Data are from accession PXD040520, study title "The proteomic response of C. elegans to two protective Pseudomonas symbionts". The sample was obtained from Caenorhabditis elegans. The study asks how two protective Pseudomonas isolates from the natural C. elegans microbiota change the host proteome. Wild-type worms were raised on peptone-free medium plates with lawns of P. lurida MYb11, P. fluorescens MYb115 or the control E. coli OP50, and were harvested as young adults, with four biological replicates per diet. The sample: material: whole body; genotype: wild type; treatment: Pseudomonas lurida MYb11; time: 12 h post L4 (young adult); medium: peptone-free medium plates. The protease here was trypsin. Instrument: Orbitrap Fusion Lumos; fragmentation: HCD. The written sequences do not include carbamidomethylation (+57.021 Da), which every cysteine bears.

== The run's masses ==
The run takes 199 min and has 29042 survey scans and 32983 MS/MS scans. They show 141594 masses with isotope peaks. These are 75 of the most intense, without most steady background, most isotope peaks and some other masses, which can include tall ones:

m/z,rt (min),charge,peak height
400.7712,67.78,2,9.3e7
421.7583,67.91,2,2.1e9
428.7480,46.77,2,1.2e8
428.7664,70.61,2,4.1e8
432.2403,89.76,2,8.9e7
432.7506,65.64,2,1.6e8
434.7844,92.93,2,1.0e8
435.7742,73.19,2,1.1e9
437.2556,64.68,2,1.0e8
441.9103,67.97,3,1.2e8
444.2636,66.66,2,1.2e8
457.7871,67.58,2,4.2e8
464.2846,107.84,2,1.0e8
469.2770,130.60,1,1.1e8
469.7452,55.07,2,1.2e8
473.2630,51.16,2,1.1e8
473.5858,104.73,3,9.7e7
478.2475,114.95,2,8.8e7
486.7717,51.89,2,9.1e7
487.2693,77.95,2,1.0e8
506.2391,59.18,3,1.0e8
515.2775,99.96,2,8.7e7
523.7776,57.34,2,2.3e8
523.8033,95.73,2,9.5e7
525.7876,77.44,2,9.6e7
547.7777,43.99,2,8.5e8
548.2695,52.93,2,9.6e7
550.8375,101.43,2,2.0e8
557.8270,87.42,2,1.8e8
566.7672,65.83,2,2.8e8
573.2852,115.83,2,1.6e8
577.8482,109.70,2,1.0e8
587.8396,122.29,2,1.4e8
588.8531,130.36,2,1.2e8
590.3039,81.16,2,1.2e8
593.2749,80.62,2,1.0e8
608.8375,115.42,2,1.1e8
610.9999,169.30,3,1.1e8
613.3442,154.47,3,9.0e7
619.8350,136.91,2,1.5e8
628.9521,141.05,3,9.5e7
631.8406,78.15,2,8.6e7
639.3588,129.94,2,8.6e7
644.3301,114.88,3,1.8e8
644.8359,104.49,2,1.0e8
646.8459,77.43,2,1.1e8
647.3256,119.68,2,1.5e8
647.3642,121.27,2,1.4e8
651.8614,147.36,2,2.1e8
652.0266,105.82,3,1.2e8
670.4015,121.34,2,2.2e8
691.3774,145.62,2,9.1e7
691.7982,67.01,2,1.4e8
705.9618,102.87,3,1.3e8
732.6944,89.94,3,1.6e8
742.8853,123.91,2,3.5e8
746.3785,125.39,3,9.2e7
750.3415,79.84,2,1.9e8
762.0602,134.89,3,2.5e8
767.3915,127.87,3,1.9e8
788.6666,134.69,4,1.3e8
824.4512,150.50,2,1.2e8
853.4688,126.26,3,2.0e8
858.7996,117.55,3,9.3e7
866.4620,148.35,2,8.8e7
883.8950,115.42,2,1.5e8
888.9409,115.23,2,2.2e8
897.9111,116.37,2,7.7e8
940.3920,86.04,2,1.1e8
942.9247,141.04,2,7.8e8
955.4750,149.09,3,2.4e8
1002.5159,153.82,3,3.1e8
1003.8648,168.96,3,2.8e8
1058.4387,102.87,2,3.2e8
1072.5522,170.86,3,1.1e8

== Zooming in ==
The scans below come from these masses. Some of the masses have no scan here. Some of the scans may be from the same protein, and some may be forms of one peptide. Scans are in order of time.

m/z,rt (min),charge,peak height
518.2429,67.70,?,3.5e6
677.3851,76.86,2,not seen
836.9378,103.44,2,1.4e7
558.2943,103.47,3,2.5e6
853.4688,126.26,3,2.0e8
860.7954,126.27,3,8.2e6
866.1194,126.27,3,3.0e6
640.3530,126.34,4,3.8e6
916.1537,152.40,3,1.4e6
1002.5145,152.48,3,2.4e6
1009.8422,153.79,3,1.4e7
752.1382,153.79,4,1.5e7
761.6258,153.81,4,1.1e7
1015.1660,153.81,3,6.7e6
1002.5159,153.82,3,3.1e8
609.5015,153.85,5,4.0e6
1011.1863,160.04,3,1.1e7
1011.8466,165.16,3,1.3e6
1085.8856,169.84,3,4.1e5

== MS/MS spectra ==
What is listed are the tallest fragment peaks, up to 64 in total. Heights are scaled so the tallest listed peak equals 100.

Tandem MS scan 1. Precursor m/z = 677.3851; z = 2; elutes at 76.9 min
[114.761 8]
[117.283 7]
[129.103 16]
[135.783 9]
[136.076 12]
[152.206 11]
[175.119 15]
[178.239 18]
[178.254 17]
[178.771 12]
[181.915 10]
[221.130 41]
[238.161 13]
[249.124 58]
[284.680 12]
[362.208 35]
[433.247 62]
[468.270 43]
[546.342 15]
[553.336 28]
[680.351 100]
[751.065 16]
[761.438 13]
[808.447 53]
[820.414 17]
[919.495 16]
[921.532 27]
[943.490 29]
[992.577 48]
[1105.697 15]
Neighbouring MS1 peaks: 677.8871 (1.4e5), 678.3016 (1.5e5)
Peak assignments:
| m/z | ion |
|---|---|
| 175.119 | y1 +R |
| 468.270 | y4 +GVH |
| 680.351 | y6 +PD |
| 808.447 | y7 +K |
| 921.532 | y8 +I |
| 992.577 | y9 +A |
| 249.124 | b2 +TF |
| 362.208 | b3 +I |
| 433.247 | b4 +A |
| 221.130 | a2 |
Best candidate: TFIAIKPDGVHR (confidence 0.99)
From: Nucleoside diphosphate kinase (ndk-1, Q93576)

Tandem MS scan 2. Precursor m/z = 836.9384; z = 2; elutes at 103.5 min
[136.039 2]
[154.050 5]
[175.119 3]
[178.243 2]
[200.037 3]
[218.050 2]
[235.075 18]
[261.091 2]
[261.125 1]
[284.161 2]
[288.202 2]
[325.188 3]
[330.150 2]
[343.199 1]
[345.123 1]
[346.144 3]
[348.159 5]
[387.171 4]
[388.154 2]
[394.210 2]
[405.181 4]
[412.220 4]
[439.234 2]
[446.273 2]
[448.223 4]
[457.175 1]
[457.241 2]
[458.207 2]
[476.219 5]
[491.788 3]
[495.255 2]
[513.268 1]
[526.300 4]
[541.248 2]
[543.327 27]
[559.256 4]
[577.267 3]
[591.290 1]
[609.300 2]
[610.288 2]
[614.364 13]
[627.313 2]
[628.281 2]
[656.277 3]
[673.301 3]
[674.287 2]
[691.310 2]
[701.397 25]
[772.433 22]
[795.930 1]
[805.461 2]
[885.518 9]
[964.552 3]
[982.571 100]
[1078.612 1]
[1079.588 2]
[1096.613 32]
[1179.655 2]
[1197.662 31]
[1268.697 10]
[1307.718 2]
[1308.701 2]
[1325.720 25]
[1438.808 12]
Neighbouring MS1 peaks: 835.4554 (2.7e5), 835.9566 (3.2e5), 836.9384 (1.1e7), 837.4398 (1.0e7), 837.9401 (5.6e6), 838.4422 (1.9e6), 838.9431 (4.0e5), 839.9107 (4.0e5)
Peak assignments:
| m/z | ion |
|---|---|
| 175.119 | y1 +R |
| 288.202 | y2 +I |
| 446.273 | y4 +GT |
| 543.327 | y5 +P |
| 614.364 | y6 +A |
| 701.397 | y7 +S |
| 772.433 | y8 +A |
| 885.518 | y9 +L |
| 982.571 | y10 +P |
| 491.788 | y10++ |
| 1096.613 | y11 +N |
| 1197.662 | y12 +T |
| 1268.697 | y13 +A |
| 1325.720 | y14 +G |
| 1438.808 | y15 +L |
| 235.075 | b2 +SM(+15.99) |
| 348.159 | b3 +L |
| 405.181 | b4 +G |
| 476.219 | b5 +A |
| 577.267 | b6 +T |
| 691.310 | b7 +N |
| 526.300 | y5-NH3 |
| 964.552 | y10-H2O |
| 1078.612 | y11-H2O |
| 1079.588 | y11-NH3 |
| 1179.655 | y12-H2O |
| 1307.718 | y14-H2O |
| 1308.701 | y14-NH3 |
| 284.161 | b3-CH4SO |
| 330.150 | b3-H2O |
| 387.171 | b4-H2O |
| 412.220 | b5-CH4SO |
| 458.207 | b5-H2O |
| 513.268 | b6-CH4SO |
| 559.256 | b6-H2O |
| 627.313 | b7-CH4SO |
| 673.301 | b7-H2O |
| 674.287 | b7-NH3 |
| 448.223 | a5 |
| 325.188 | NPL internal |
| 343.199 | LGAT internal |
Best candidate: SM(+15.99)LGATNPLASAPGTIR (confidence 0.99)
From: Nucleoside diphosphate kinase (ndk-1, Q93576)

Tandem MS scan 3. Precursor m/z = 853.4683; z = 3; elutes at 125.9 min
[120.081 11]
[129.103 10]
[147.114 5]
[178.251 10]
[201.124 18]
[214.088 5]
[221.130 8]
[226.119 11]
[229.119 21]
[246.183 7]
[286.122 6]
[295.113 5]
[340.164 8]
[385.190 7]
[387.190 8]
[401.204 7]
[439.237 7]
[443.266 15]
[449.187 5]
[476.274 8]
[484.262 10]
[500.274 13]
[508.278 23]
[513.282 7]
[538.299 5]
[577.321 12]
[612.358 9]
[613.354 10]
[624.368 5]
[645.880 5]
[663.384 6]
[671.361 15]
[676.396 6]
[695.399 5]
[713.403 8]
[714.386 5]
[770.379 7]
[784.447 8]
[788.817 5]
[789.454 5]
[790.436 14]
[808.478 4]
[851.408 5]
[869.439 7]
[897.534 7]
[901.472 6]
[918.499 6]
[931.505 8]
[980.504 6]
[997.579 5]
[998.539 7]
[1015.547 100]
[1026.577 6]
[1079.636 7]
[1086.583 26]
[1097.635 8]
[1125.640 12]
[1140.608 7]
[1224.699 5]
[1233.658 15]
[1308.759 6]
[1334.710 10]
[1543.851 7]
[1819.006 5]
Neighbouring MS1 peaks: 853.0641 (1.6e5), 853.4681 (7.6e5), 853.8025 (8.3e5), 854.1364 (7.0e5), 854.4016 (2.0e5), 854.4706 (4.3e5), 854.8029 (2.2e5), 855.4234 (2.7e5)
Peak assignments:
| m/z | ion |
|---|---|
| 147.114 | y1 +K |
| 246.183 | y2 +V |
| 476.274 | y4 +TE |
| 577.321 | y5 +T |
| 676.396 | y6 +V |
| 790.436 | y7 +N |
| 918.499 | y8 +Q |
| 1015.547 | y9 +P |
| 508.278 | y9++ |
| 1086.583 | y10 +A |
| 1233.658 | y11 +F |
| 1334.710 | y12 +T |
| 229.119 | b2 +VE |
| 387.190 | b4 +TG |
| 500.274 | b5 +I |
| 613.354 | b6 +I |
| 1026.577 | b10 |
| 1125.640 | b11 +V |
| 1224.699 | b12 +V |
| 663.384 | b13++ +T |
| 1543.851 | b15 +FA |
| 129.103 | y1-H2O |
| 901.472 | y8-NH3 |
| 201.124 | a2 |
| 226.119 | PQ internal |
| 286.122 | PGM internal |
| 340.164 | PQN internal |
| 385.190 | PGMV internal |
| 401.204 | ETGI internal |
| 484.262 | PGMVV internal |
| 120.081 | F immonium |
Best candidate: VETGIIKPGMVVTFAPQNVTTEVK (confidence 0.99)
From: Elongation factor 1-alpha (eef-1A.1, P53013)

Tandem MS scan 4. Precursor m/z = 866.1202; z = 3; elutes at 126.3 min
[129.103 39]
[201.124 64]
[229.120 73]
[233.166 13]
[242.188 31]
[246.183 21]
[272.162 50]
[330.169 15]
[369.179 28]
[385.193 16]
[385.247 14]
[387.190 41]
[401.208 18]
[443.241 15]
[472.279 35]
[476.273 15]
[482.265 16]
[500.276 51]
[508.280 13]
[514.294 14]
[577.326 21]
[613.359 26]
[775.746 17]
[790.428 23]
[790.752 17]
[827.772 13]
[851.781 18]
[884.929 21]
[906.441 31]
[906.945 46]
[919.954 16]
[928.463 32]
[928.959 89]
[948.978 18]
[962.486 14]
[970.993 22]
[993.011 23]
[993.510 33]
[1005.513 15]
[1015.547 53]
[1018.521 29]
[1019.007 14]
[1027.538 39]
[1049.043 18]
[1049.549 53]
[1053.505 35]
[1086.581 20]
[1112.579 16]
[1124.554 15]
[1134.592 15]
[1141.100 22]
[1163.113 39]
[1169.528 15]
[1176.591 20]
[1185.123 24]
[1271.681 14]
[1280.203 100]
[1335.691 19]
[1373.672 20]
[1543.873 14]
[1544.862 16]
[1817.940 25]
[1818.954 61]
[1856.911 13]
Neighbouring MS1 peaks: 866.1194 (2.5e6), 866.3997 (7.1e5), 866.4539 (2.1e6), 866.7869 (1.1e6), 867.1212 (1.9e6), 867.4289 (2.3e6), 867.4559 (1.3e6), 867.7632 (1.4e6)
Peak assignments: nothing assigned
Best candidate: unassigned

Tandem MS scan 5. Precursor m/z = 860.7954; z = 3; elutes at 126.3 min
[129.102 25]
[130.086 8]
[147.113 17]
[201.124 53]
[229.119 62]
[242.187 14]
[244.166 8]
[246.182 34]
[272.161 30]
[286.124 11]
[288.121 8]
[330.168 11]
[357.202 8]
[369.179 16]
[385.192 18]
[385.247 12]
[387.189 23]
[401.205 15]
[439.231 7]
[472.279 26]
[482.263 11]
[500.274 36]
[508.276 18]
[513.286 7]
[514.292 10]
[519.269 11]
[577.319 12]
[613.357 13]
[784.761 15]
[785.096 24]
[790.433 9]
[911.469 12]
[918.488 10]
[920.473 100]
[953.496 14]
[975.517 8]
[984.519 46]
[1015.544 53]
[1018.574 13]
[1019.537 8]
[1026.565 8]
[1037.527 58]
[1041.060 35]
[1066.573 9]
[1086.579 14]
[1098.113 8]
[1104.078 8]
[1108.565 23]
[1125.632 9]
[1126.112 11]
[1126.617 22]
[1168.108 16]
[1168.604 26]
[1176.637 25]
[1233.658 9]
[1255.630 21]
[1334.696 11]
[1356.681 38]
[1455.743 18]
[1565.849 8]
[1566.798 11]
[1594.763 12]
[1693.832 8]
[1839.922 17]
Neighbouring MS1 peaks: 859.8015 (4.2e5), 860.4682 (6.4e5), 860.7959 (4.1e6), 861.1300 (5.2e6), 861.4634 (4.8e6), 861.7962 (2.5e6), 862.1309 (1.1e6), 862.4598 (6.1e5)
Peak assignments: nothing assigned
Best candidate: not identified

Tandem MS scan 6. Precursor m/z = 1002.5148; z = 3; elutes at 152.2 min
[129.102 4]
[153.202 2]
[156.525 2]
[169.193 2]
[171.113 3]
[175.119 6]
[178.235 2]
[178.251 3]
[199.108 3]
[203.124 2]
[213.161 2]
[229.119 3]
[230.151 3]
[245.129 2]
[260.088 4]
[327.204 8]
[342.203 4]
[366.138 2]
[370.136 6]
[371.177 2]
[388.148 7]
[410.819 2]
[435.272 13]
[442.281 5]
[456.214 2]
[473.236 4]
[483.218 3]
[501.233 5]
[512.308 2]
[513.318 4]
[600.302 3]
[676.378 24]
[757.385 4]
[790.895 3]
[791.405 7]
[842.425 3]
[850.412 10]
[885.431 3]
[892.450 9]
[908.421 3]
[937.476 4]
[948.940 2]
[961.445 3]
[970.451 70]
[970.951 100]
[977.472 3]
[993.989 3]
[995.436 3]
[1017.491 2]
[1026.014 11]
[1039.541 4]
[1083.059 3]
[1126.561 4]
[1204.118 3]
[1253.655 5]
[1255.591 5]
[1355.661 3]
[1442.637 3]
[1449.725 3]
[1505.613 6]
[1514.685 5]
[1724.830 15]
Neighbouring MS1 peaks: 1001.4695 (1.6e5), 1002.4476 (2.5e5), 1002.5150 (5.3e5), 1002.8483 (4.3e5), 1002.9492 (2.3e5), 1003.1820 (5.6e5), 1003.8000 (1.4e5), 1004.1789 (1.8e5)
Peak assignments:
| m/z | ion |
|---|---|
| 175.119 | y1 +R |
| 442.281 | y4 +PLG |
| 513.318 | y5 +A |
| 676.378 | y6 +Y |
| 791.405 | y7 +D |
| 892.450 | y8 +T |
| 1039.541 | y9 +F |
| 1126.561 | y10 +S |
| 1255.591 | y11 +E |
| 1514.685 | y13 +CV |
| 1724.830 | y15 +PL |
| 977.472 | y17++ +TK |
| 1026.014 | y18++ +P |
| 260.088 | b3 +SGD |
| 388.148 | b5 +AG |
| 501.233 | b6 +I |
| 600.302 | b7 +V |
| 842.425 | b9 +EL |
| 1017.491 | y18-NH3++ |
| 370.136 | b5-H2O |
| 483.218 | b6-H2O |
| 473.236 | a6 |
| 327.204 | PTK internal |
| 342.203 | IVE internal |
| 371.177 | PLC internal |
Best candidate: SGDAGIVELIPTKPLCVESFTDYAPLGR (confidence 0.99)
From: Elongation factor 1-alpha (eef-1A.1, P53013)

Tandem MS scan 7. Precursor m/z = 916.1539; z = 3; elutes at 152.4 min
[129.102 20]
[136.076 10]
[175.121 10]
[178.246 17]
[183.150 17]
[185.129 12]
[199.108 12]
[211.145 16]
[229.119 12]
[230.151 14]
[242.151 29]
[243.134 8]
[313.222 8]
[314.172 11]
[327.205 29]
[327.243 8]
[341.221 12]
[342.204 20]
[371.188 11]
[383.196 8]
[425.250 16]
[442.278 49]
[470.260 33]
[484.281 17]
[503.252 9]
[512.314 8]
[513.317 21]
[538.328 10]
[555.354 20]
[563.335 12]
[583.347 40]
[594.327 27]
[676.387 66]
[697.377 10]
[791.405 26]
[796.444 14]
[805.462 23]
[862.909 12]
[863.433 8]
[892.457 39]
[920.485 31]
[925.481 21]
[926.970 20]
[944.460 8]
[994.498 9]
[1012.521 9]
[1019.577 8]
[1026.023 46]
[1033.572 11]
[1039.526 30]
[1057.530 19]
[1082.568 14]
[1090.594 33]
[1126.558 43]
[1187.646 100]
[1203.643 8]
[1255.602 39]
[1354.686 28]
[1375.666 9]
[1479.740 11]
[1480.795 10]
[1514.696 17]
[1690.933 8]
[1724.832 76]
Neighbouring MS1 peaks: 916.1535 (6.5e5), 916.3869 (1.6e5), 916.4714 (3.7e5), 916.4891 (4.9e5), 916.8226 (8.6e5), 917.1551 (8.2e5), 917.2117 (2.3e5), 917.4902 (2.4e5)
Relative to scan 6, this peptide measures about 259.08 Da lighter. Shared peaks include that scan's y7, y8, y9, y10, y11, y13, y15 and y18++. Moved by the same mass: scan 6's b6 to 242.151 (b3 here), b7 to 341.221 (b4 here), b9 to 583.347 (b6 here).
Peak assignments:
| m/z | ion |
|---|---|
| 175.121 | y1 +R |
| 442.278 | y4 +PLG |
| 513.317 | y5 +A |
| 676.387 | y6 +Y |
| 791.405 | y7 +D |
| 892.457 | y8 +T |
| 1039.526 | y9 +F |
| 1126.558 | y10 +S |
| 1255.602 | y11 +E |
| 1354.686 | y12 +V |
| 1514.696 | y13 +C |
| 1724.832 | y15 +PL |
| 862.909 | y15++ |
| 926.970 | y16++ +K |
| 1026.023 | y18++ +PT |
| 1082.568 | y19++ +I |
| 1203.643 | y21++ +EL |
| 242.151 | b3 +AGI |
| 341.221 | b4 +V |
| 470.260 | b5 +E |
| 583.347 | b6 +L |
| 425.250 | y4-NH3 |
| 1690.933 | b16-NH3 |
| 555.354 | a6 |
| 183.150 | IP-CO internal |
| 199.108 | PT internal |
| 211.145 | IP internal |
| 229.119 | VE internal |
| 230.151 | TK internal |
| 243.134 | EL internal |
| 327.205 | PTK internal |
| 342.204 | IVE internal |
| 697.377 | PTKPLC internal |
| 136.076 | Y immonium |
Best candidate: AGIVELIPTKPLCVESFTDYAPLGR (confidence 0.99)
From: Elongation factor 1-alpha (eef-1A.1, P53013)

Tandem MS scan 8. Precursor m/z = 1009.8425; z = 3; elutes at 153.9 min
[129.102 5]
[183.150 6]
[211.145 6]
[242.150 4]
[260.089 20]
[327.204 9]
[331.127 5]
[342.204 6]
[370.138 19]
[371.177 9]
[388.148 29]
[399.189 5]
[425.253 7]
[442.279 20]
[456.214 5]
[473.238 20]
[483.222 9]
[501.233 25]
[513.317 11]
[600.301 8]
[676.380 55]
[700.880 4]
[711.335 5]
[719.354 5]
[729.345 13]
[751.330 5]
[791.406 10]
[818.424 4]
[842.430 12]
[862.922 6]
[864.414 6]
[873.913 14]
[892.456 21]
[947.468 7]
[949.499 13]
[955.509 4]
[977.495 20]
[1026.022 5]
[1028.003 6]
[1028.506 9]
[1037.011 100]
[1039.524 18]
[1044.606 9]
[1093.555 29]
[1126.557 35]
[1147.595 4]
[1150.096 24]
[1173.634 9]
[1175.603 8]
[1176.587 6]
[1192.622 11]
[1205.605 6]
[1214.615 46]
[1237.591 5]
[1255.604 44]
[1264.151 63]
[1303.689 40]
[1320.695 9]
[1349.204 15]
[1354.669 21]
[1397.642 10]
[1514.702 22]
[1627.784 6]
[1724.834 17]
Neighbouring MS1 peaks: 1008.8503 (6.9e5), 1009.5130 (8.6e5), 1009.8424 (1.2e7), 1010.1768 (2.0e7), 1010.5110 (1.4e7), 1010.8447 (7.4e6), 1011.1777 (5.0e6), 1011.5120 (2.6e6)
Peak assignments: nothing assigned
Best candidate: no confident match

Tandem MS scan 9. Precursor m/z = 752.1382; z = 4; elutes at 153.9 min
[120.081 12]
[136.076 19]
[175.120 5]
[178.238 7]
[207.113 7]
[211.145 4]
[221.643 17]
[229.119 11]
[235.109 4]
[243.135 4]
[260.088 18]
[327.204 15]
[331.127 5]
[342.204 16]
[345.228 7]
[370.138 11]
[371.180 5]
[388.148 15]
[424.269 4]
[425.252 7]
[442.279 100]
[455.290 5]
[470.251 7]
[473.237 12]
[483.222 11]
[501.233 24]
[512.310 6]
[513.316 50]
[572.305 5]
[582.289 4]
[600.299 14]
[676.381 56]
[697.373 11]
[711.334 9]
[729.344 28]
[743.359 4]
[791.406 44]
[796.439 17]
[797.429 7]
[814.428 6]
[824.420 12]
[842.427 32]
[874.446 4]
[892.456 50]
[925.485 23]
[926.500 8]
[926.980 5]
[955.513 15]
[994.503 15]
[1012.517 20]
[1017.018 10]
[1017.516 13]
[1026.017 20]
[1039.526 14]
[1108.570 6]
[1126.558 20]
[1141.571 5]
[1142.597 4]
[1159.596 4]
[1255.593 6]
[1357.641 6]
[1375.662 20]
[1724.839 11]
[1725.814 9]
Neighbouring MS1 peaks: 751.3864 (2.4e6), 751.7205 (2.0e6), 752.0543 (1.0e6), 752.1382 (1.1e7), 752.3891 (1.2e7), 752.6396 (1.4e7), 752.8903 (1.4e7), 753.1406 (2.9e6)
The same neutral mass as scan 6, at another charge, but 2 min later. The peaks in common include that scan's y6, y7, y8, y9, y10, y11, y15 and y18++.
Peak assignments:
| m/z | ion |
|---|---|
| 175.120 | y1 +R |
| 345.228 | y3 +LG |
| 442.279 | y4 +P |
| 221.643 | y4++ |
| 513.316 | y5 +A |
| 676.381 | y6 +Y |
| 791.406 | y7 +D |
| 892.456 | y8 +T |
| 1039.526 | y9 +F |
| 1126.558 | y10 +S |
| 1255.593 | y11 +E |
| 1724.839 | y15 |
| 1026.017 | y18++ +PTK |
| 260.088 | b3 +SGD |
| 331.127 | b4 +A |
| 388.148 | b5 +G |
| 501.233 | b6 +I |
| 600.299 | b7 +V |
| 729.344 | b8 +E |
| 842.427 | b9 +L |
| 955.513 | b10 +I |
| 424.269 | y4-H2O |
| 425.252 | y4-NH3 |
| 874.446 | y8-H2O |
| 1017.018 | y18-H2O++ |
| 1017.516 | y18-NH3++ |
| 370.138 | b5-H2O |
| 483.222 | b6-H2O |
| 582.289 | b7-H2O |
| 711.334 | b8-H2O |
| 824.420 | b9-H2O |
| 473.237 | a6 |
| 572.305 | a7 |
| 814.428 | a9 |
| 207.113 | SF-CO internal |
| 211.145 | IP internal |
| 229.119 | VE internal |
| 235.109 | SF internal |
| 243.135 | EL internal |
| 327.204 | PTK internal |
| 342.204 | IVE internal |
| 455.290 | IVEL internal |
| 697.373 | PTKPLC internal |
| 120.081 | F immonium |
| 136.076 | Y immonium |
Best candidate: SGDAGIVELIPTKPLCVESFTDYAPLGR (confidence 0.99)
From: Elongation factor 1-alpha (eef-1A.1, P53013)

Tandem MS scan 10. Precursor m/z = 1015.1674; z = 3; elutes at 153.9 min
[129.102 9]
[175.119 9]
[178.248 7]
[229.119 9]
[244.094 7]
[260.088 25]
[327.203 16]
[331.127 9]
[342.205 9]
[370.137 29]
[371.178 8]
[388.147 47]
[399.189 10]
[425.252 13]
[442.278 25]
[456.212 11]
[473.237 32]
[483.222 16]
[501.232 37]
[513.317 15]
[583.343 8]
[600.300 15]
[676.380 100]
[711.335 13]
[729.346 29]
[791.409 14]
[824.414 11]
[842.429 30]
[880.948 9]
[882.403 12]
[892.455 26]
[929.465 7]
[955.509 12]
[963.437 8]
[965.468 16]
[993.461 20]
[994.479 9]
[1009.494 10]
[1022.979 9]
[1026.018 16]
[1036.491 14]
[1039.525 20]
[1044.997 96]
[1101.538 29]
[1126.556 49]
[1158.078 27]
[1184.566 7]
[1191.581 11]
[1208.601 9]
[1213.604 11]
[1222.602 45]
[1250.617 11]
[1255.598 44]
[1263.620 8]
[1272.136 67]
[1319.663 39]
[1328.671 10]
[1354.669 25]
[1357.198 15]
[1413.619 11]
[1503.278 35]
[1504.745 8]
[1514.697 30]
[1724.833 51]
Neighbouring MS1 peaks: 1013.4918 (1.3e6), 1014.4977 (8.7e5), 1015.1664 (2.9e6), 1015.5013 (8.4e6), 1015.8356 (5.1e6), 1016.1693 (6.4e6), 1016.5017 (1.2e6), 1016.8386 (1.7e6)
Peak assignments: nothing assigned
Best candidate: not identified

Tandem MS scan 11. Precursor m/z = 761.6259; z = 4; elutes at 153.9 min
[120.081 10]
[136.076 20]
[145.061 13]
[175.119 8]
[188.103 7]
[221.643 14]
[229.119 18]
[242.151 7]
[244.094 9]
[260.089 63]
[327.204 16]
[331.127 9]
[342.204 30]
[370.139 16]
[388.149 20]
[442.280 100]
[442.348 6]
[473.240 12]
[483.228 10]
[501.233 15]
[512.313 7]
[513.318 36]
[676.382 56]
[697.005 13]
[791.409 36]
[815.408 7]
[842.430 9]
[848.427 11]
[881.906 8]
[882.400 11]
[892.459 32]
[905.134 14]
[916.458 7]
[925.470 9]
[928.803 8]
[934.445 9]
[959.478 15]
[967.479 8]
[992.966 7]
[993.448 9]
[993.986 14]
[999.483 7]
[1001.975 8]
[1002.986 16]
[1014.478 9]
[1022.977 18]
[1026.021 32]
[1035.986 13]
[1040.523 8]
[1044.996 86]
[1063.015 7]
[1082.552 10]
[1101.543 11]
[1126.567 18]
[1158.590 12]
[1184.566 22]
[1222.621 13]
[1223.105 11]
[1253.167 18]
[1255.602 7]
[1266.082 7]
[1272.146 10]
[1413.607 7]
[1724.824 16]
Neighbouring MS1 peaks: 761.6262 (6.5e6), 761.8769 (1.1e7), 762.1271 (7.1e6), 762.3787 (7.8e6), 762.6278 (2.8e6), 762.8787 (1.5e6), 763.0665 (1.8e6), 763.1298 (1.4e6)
Peak assignments: nothing assigned
Best candidate: none found

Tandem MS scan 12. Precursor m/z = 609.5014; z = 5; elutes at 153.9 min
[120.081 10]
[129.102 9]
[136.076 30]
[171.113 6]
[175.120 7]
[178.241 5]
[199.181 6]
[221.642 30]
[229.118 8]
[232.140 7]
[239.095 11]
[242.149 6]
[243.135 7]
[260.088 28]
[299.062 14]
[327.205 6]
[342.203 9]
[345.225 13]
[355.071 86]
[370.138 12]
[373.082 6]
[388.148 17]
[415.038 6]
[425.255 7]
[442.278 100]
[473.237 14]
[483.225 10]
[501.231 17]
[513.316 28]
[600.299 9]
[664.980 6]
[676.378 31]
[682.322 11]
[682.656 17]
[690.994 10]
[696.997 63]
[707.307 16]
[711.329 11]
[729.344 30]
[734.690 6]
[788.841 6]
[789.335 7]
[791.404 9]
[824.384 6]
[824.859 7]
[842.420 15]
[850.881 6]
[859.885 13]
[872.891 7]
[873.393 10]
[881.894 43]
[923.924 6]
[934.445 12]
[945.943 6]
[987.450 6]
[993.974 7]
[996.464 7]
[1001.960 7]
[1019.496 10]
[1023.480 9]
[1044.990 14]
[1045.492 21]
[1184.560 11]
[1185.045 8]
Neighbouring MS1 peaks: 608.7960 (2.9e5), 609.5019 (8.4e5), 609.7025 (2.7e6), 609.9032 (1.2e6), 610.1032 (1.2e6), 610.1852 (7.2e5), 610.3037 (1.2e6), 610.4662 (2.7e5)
Compared with scan 9, the neutral mass is about 37.95 Da heavier. Shared peaks include that scan's b9, y1, y3, y4, y4++, y5, y6 and y7. Shifted by that mass, divided by the ion's charge: scan 9's y18++ to 1044.990.
Peak assignments:
| m/z | ion |
|---|---|
| 175.120 | y1 +R |
| 232.140 | y2 +G |
| 345.225 | y3 +L |
| 442.278 | y4 +P |
| 221.642 | y4++ |
| 513.316 | y5 +A |
| 676.378 | y6 +Y |
| 791.404 | y7 +D |
| 881.894 | y15++ |
| 945.943 | y16++ +K |
| 996.464 | y17++ +T |
| 1044.990 | y18++ +P |
| 696.997 | y18+++ |
| 734.690 | y19+++ +I |
| 260.088 | b3 +SGD |
| 388.148 | b5 +AG |
| 501.231 | b6 +I |
| 600.299 | b7 +V |
| 729.344 | b8 +E |
| 842.420 | b9 +L |
| 1184.560 | b22++ |
| 425.255 | y4-NH3 |
| 824.859 | y14-NH3++ |
| 872.891 | y15-H2O++ |
| 370.138 | b5-H2O |
| 483.225 | b6-H2O |
| 711.329 | b8-H2O |
| 993.974 | b19-H2O++ |
| 473.237 | a6 |
| 171.113 | GI internal |
| 229.118 | VE internal |
| 242.149 | AGI internal |
| 243.135 | EL internal |
| 327.205 | PTK internal |
| 342.203 | IVE internal |
| 120.081 | F immonium |
| 136.076 | Y immonium |
| 873.393 | y15-H2O++ iso1 |
| 1045.492 | y18++ iso1 |
Best candidate: SGDAGIVELIPTKPLCVESFTDYAPLGR and a calcium ion in place of two protons (+37.947 Da), position not fixed by the fragments (confidence 0.90)
From: Elongation factor 1-alpha (eef-1A.1, P53013)

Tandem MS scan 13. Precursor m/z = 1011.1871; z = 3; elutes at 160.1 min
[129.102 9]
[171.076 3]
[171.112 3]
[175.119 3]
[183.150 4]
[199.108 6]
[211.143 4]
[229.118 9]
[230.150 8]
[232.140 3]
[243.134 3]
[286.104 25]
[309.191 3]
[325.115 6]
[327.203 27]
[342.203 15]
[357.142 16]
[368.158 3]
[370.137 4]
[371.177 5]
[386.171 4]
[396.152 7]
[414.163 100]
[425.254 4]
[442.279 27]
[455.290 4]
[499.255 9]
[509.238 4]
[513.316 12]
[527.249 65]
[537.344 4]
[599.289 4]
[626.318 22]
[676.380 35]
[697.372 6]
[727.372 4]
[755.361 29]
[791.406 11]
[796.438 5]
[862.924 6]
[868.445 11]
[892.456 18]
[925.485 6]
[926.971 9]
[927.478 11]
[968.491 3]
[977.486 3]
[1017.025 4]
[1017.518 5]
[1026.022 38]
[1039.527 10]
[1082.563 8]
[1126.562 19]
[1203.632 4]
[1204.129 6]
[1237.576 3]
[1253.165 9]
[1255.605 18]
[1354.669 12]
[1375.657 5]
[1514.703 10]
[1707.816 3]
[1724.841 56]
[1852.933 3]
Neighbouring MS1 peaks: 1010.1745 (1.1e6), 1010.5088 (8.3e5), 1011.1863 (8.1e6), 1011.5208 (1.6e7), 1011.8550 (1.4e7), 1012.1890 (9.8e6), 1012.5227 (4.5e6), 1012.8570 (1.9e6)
Compared with scan 9, this peptide measures about 26.02 Da heavier. The peaks in common include scan 9's y6, y7, y8, y9, y10, y11, y15 and y18++. Shifted by that mass: that scan's b3 to 286.104, b4 to 357.142, b5 to 414.163, b6 to 527.249, b7 to 626.318.
Peak assignments:
| m/z | ion |
|---|---|
| 175.119 | y1 +R |
| 232.140 | y2 +G |
| 442.279 | y4 +PL |
| 513.316 | y5 +A |
| 676.380 | y6 +Y |
| 791.406 | y7 +D |
| 892.456 | y8 +T |
| 1039.527 | y9 +F |
| 1126.562 | y10 +S |
| 1255.605 | y11 +E |
| 1354.669 | y12 +V |
| 1514.703 | y13 +C |
| 1724.841 | y15 +PL |
| 862.924 | y15++ |
| 1852.933 | y16 +K |
| 926.971 | y16++ |
| 977.486 | y17++ +T |
| 1026.022 | y18++ +P |
| 1082.563 | y19++ +I |
| 1203.632 | y21++ +EL |
| 1253.165 | y22++ +V |
| 171.076 | b2 +(+26.02)-SG |
| 286.104 | b3 +D |
| 357.142 | b4 +A |
| 414.163 | b5 +G |
| 527.249 | b6 +I |
| 626.318 | b7 +V |
| 755.361 | b8 +E |
| 868.445 | b9 +L |
| 425.254 | y4-NH3 |
| 1707.816 | y15-NH3 |
| 968.491 | y17-H2O++ |
| 1017.025 | y18-H2O++ |
| 396.152 | b5-H2O |
| 509.238 | b6-H2O |
| 386.171 | a5 |
| 499.255 | a6 |
| 171.112 | GI internal |
| 183.150 | IP-CO internal |
| 199.108 | PT internal |
| 211.143 | IP internal |
| 229.118 | VE internal |
| 230.150 | TK internal |
| 243.134 | EL internal |
| 309.191 | PTK-H2O internal |
| 327.203 | PTK internal |
| 342.203 | IVE internal |
| 371.177 | PLC internal |
| 455.290 | IVEL internal |
| 537.344 | PTKPL internal |
| 599.289 | PLCVE internal |
| 697.372 | PTKPLC internal |
| 927.478 | y16++ iso1 |
| 1017.518 | y18-H2O++ iso1 |
| 1204.129 | y21++ iso1 |
Best candidate: (+26.02)-SGDAGIVELIPTKPLCVESFTDYAPLGR (confidence 0.90)
From: Elongation factor 1-alpha (eef-1A.1, P53013)

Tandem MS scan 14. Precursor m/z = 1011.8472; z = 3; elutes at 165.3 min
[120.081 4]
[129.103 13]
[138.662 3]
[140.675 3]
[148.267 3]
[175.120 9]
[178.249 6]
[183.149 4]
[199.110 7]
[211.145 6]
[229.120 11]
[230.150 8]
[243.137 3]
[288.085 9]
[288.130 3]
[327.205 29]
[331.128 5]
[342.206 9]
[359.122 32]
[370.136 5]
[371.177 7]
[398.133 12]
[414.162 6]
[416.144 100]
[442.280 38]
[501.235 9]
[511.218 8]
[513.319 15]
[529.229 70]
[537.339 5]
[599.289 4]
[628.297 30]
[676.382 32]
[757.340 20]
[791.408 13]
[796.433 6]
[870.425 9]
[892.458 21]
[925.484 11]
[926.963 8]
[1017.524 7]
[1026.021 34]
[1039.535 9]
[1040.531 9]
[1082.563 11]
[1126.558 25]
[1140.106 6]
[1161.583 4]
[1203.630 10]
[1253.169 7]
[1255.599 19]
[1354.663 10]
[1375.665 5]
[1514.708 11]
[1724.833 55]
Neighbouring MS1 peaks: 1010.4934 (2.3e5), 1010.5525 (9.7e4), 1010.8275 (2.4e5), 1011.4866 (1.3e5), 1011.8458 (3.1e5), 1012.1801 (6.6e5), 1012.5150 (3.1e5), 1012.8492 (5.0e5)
Relative to scan 9, this peptide measures about 28.00 Da heavier. Recurring here: scan 9's y6, y7, y8, y9, y10, y11, y15 and y18++. Shifted by that mass: scan 9's b3 to 288.085, b4 to 359.122, b5 to 416.144, b6 to 529.229, b7 to 628.297.
Peak assignments:
| m/z | ion |
|---|---|
| 175.120 | y1 +R |
| 442.280 | y4 +PLG |
| 513.319 | y5 +A |
| 676.382 | y6 +Y |
| 791.408 | y7 +D |
| 892.458 | y8 +T |
| 1039.535 | y9 +F |
| 1126.558 | y10 +S |
| 1255.599 | y11 +E |
| 1354.663 | y12 +V |
| 1514.708 | y13 +C |
| 1724.833 | y15 +PL |
| 926.963 | y16++ +K |
| 1026.021 | y18++ +PT |
| 1082.563 | y19++ +I |
| 1203.630 | y21++ +EL |
| 1253.169 | y22++ +V |
| 288.085 | b3 +(+27.99)-SGD |
| 359.122 | b4 +A |
| 416.144 | b5 +G |
| 529.229 | b6 +I |
| 628.297 | b7 +V |
| 757.340 | b8 +E |
| 870.425 | b9 +L |
| 398.133 | b5-H2O |
| 511.218 | b6-H2O |
| 331.128 | a4 |
| 501.235 | a6 |
| 183.149 | IP-CO internal |
| 199.110 | PT internal |
| 211.145 | IP internal |
| 229.120 | VE internal |
| 230.150 | TK internal |
| 243.137 | EL internal |
| 327.205 | PTK internal |
| 342.206 | IVE internal |
| 371.177 | PLC internal |
| 537.339 | PTKPL internal |
| 599.289 | PLCVE internal |
| 120.081 | F immonium |
| 1040.531 | y9 iso1 |
Best candidate: (+27.99)-SGDAGIVELIPTKPLCVESFTDYAPLGR (confidence 0.90)
From: Elongation factor 1-alpha (eef-1A.1, P53013)

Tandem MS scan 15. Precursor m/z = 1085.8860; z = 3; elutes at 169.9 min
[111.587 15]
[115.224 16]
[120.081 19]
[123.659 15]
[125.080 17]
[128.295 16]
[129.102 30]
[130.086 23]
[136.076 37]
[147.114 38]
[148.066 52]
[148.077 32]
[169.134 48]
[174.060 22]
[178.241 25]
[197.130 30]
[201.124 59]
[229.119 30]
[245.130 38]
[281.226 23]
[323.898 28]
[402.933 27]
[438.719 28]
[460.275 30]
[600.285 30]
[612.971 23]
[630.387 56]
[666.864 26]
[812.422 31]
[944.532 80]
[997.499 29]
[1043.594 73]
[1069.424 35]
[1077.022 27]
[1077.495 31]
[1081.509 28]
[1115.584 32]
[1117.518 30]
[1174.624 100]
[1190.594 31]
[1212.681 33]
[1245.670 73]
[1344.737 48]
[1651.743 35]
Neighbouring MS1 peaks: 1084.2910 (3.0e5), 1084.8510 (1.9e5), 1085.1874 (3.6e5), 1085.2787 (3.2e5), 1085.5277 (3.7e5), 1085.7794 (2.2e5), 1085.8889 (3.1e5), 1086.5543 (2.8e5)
Peak assignments:
| m/z | ion |
|---|---|
| 147.114 | y1 +K |
| 460.275 | y4 +DVV |
| 630.387 | y6 +GL |
| 944.532 | y8 +WQ |
| 1043.594 | y9 +V |
| 1245.670 | y11 +AM |
| 1344.737 | y12 +V |
| 1174.624 | b10 |
| 129.102 | y1-H2O |
| 130.086 | y1-NH3 |
| 997.499 | b18-NH3++ |
| 120.081 | F immonium |
| 136.076 | Y immonium |
Best candidate: DKPFFPSLIEYM(+15.99)SSGPVVAMVWQGLDVVK (confidence 0.90)
From: Nucleoside diphosphate kinase (ndk-1, Q93576)

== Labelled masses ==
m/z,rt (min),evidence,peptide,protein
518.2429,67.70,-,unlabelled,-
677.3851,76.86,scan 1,TFIAIKPDGVHR,ndk-1
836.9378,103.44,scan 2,SM(+15.99)LGATNPLASAPGTIR,ndk-1
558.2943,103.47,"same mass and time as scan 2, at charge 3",SM(+15.99)LGATNPLASAPGTIR,ndk-1
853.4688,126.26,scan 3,VETGIIKPGMVVTFAPQNVTTEVK,eef-1A.1
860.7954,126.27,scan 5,unlabelled,-
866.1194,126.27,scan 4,unlabelled,-
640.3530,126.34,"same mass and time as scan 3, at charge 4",VETGIIKPGMVVTFAPQNVTTEVK,eef-1A.1
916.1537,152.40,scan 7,AGIVELIPTKPLCVESFTDYAPLGR,eef-1A.1
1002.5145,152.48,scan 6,SGDAGIVELIPTKPLCVESFTDYAPLGR,eef-1A.1
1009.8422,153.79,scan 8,unlabelled,-
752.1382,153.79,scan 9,SGDAGIVELIPTKPLCVESFTDYAPLGR,eef-1A.1
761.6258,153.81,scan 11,unlabelled,-
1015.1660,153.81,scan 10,unlabelled,-
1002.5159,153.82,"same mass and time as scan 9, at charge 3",SGDAGIVELIPTKPLCVESFTDYAPLGR,eef-1A.1
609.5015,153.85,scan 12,"SGDAGIVELIPTKPLCVESFTDYAPLGR, carrying a calcium ion in place of two protons (+37.947 Da) at an undetermined site",eef-1A.1
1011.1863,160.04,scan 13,(+26.02)-SGDAGIVELIPTKPLCVESFTDYAPLGR,eef-1A.1
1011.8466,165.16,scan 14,(+27.99)-SGDAGIVELIPTKPLCVESFTDYAPLGR,eef-1A.1
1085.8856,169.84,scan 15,DKPFFPSLIEYM(+15.99)SSGPVVAMVWQGLDVVK,ndk-1

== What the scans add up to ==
- Scans 1, 2 and 15: 3 peptides of Nucleoside diphosphate kinase (ndk-1, Q93576). These scans cover residues 7-18, 57-85 and 89-105 of its 153 residues.
- Scans 3, 6, 7, 9, 12, 13 and 14: 3 peptides of Elongation factor 1-alpha (eef-1A.1, P53013). These scans cover residues 267-290 and 396-423 of its 463 residues.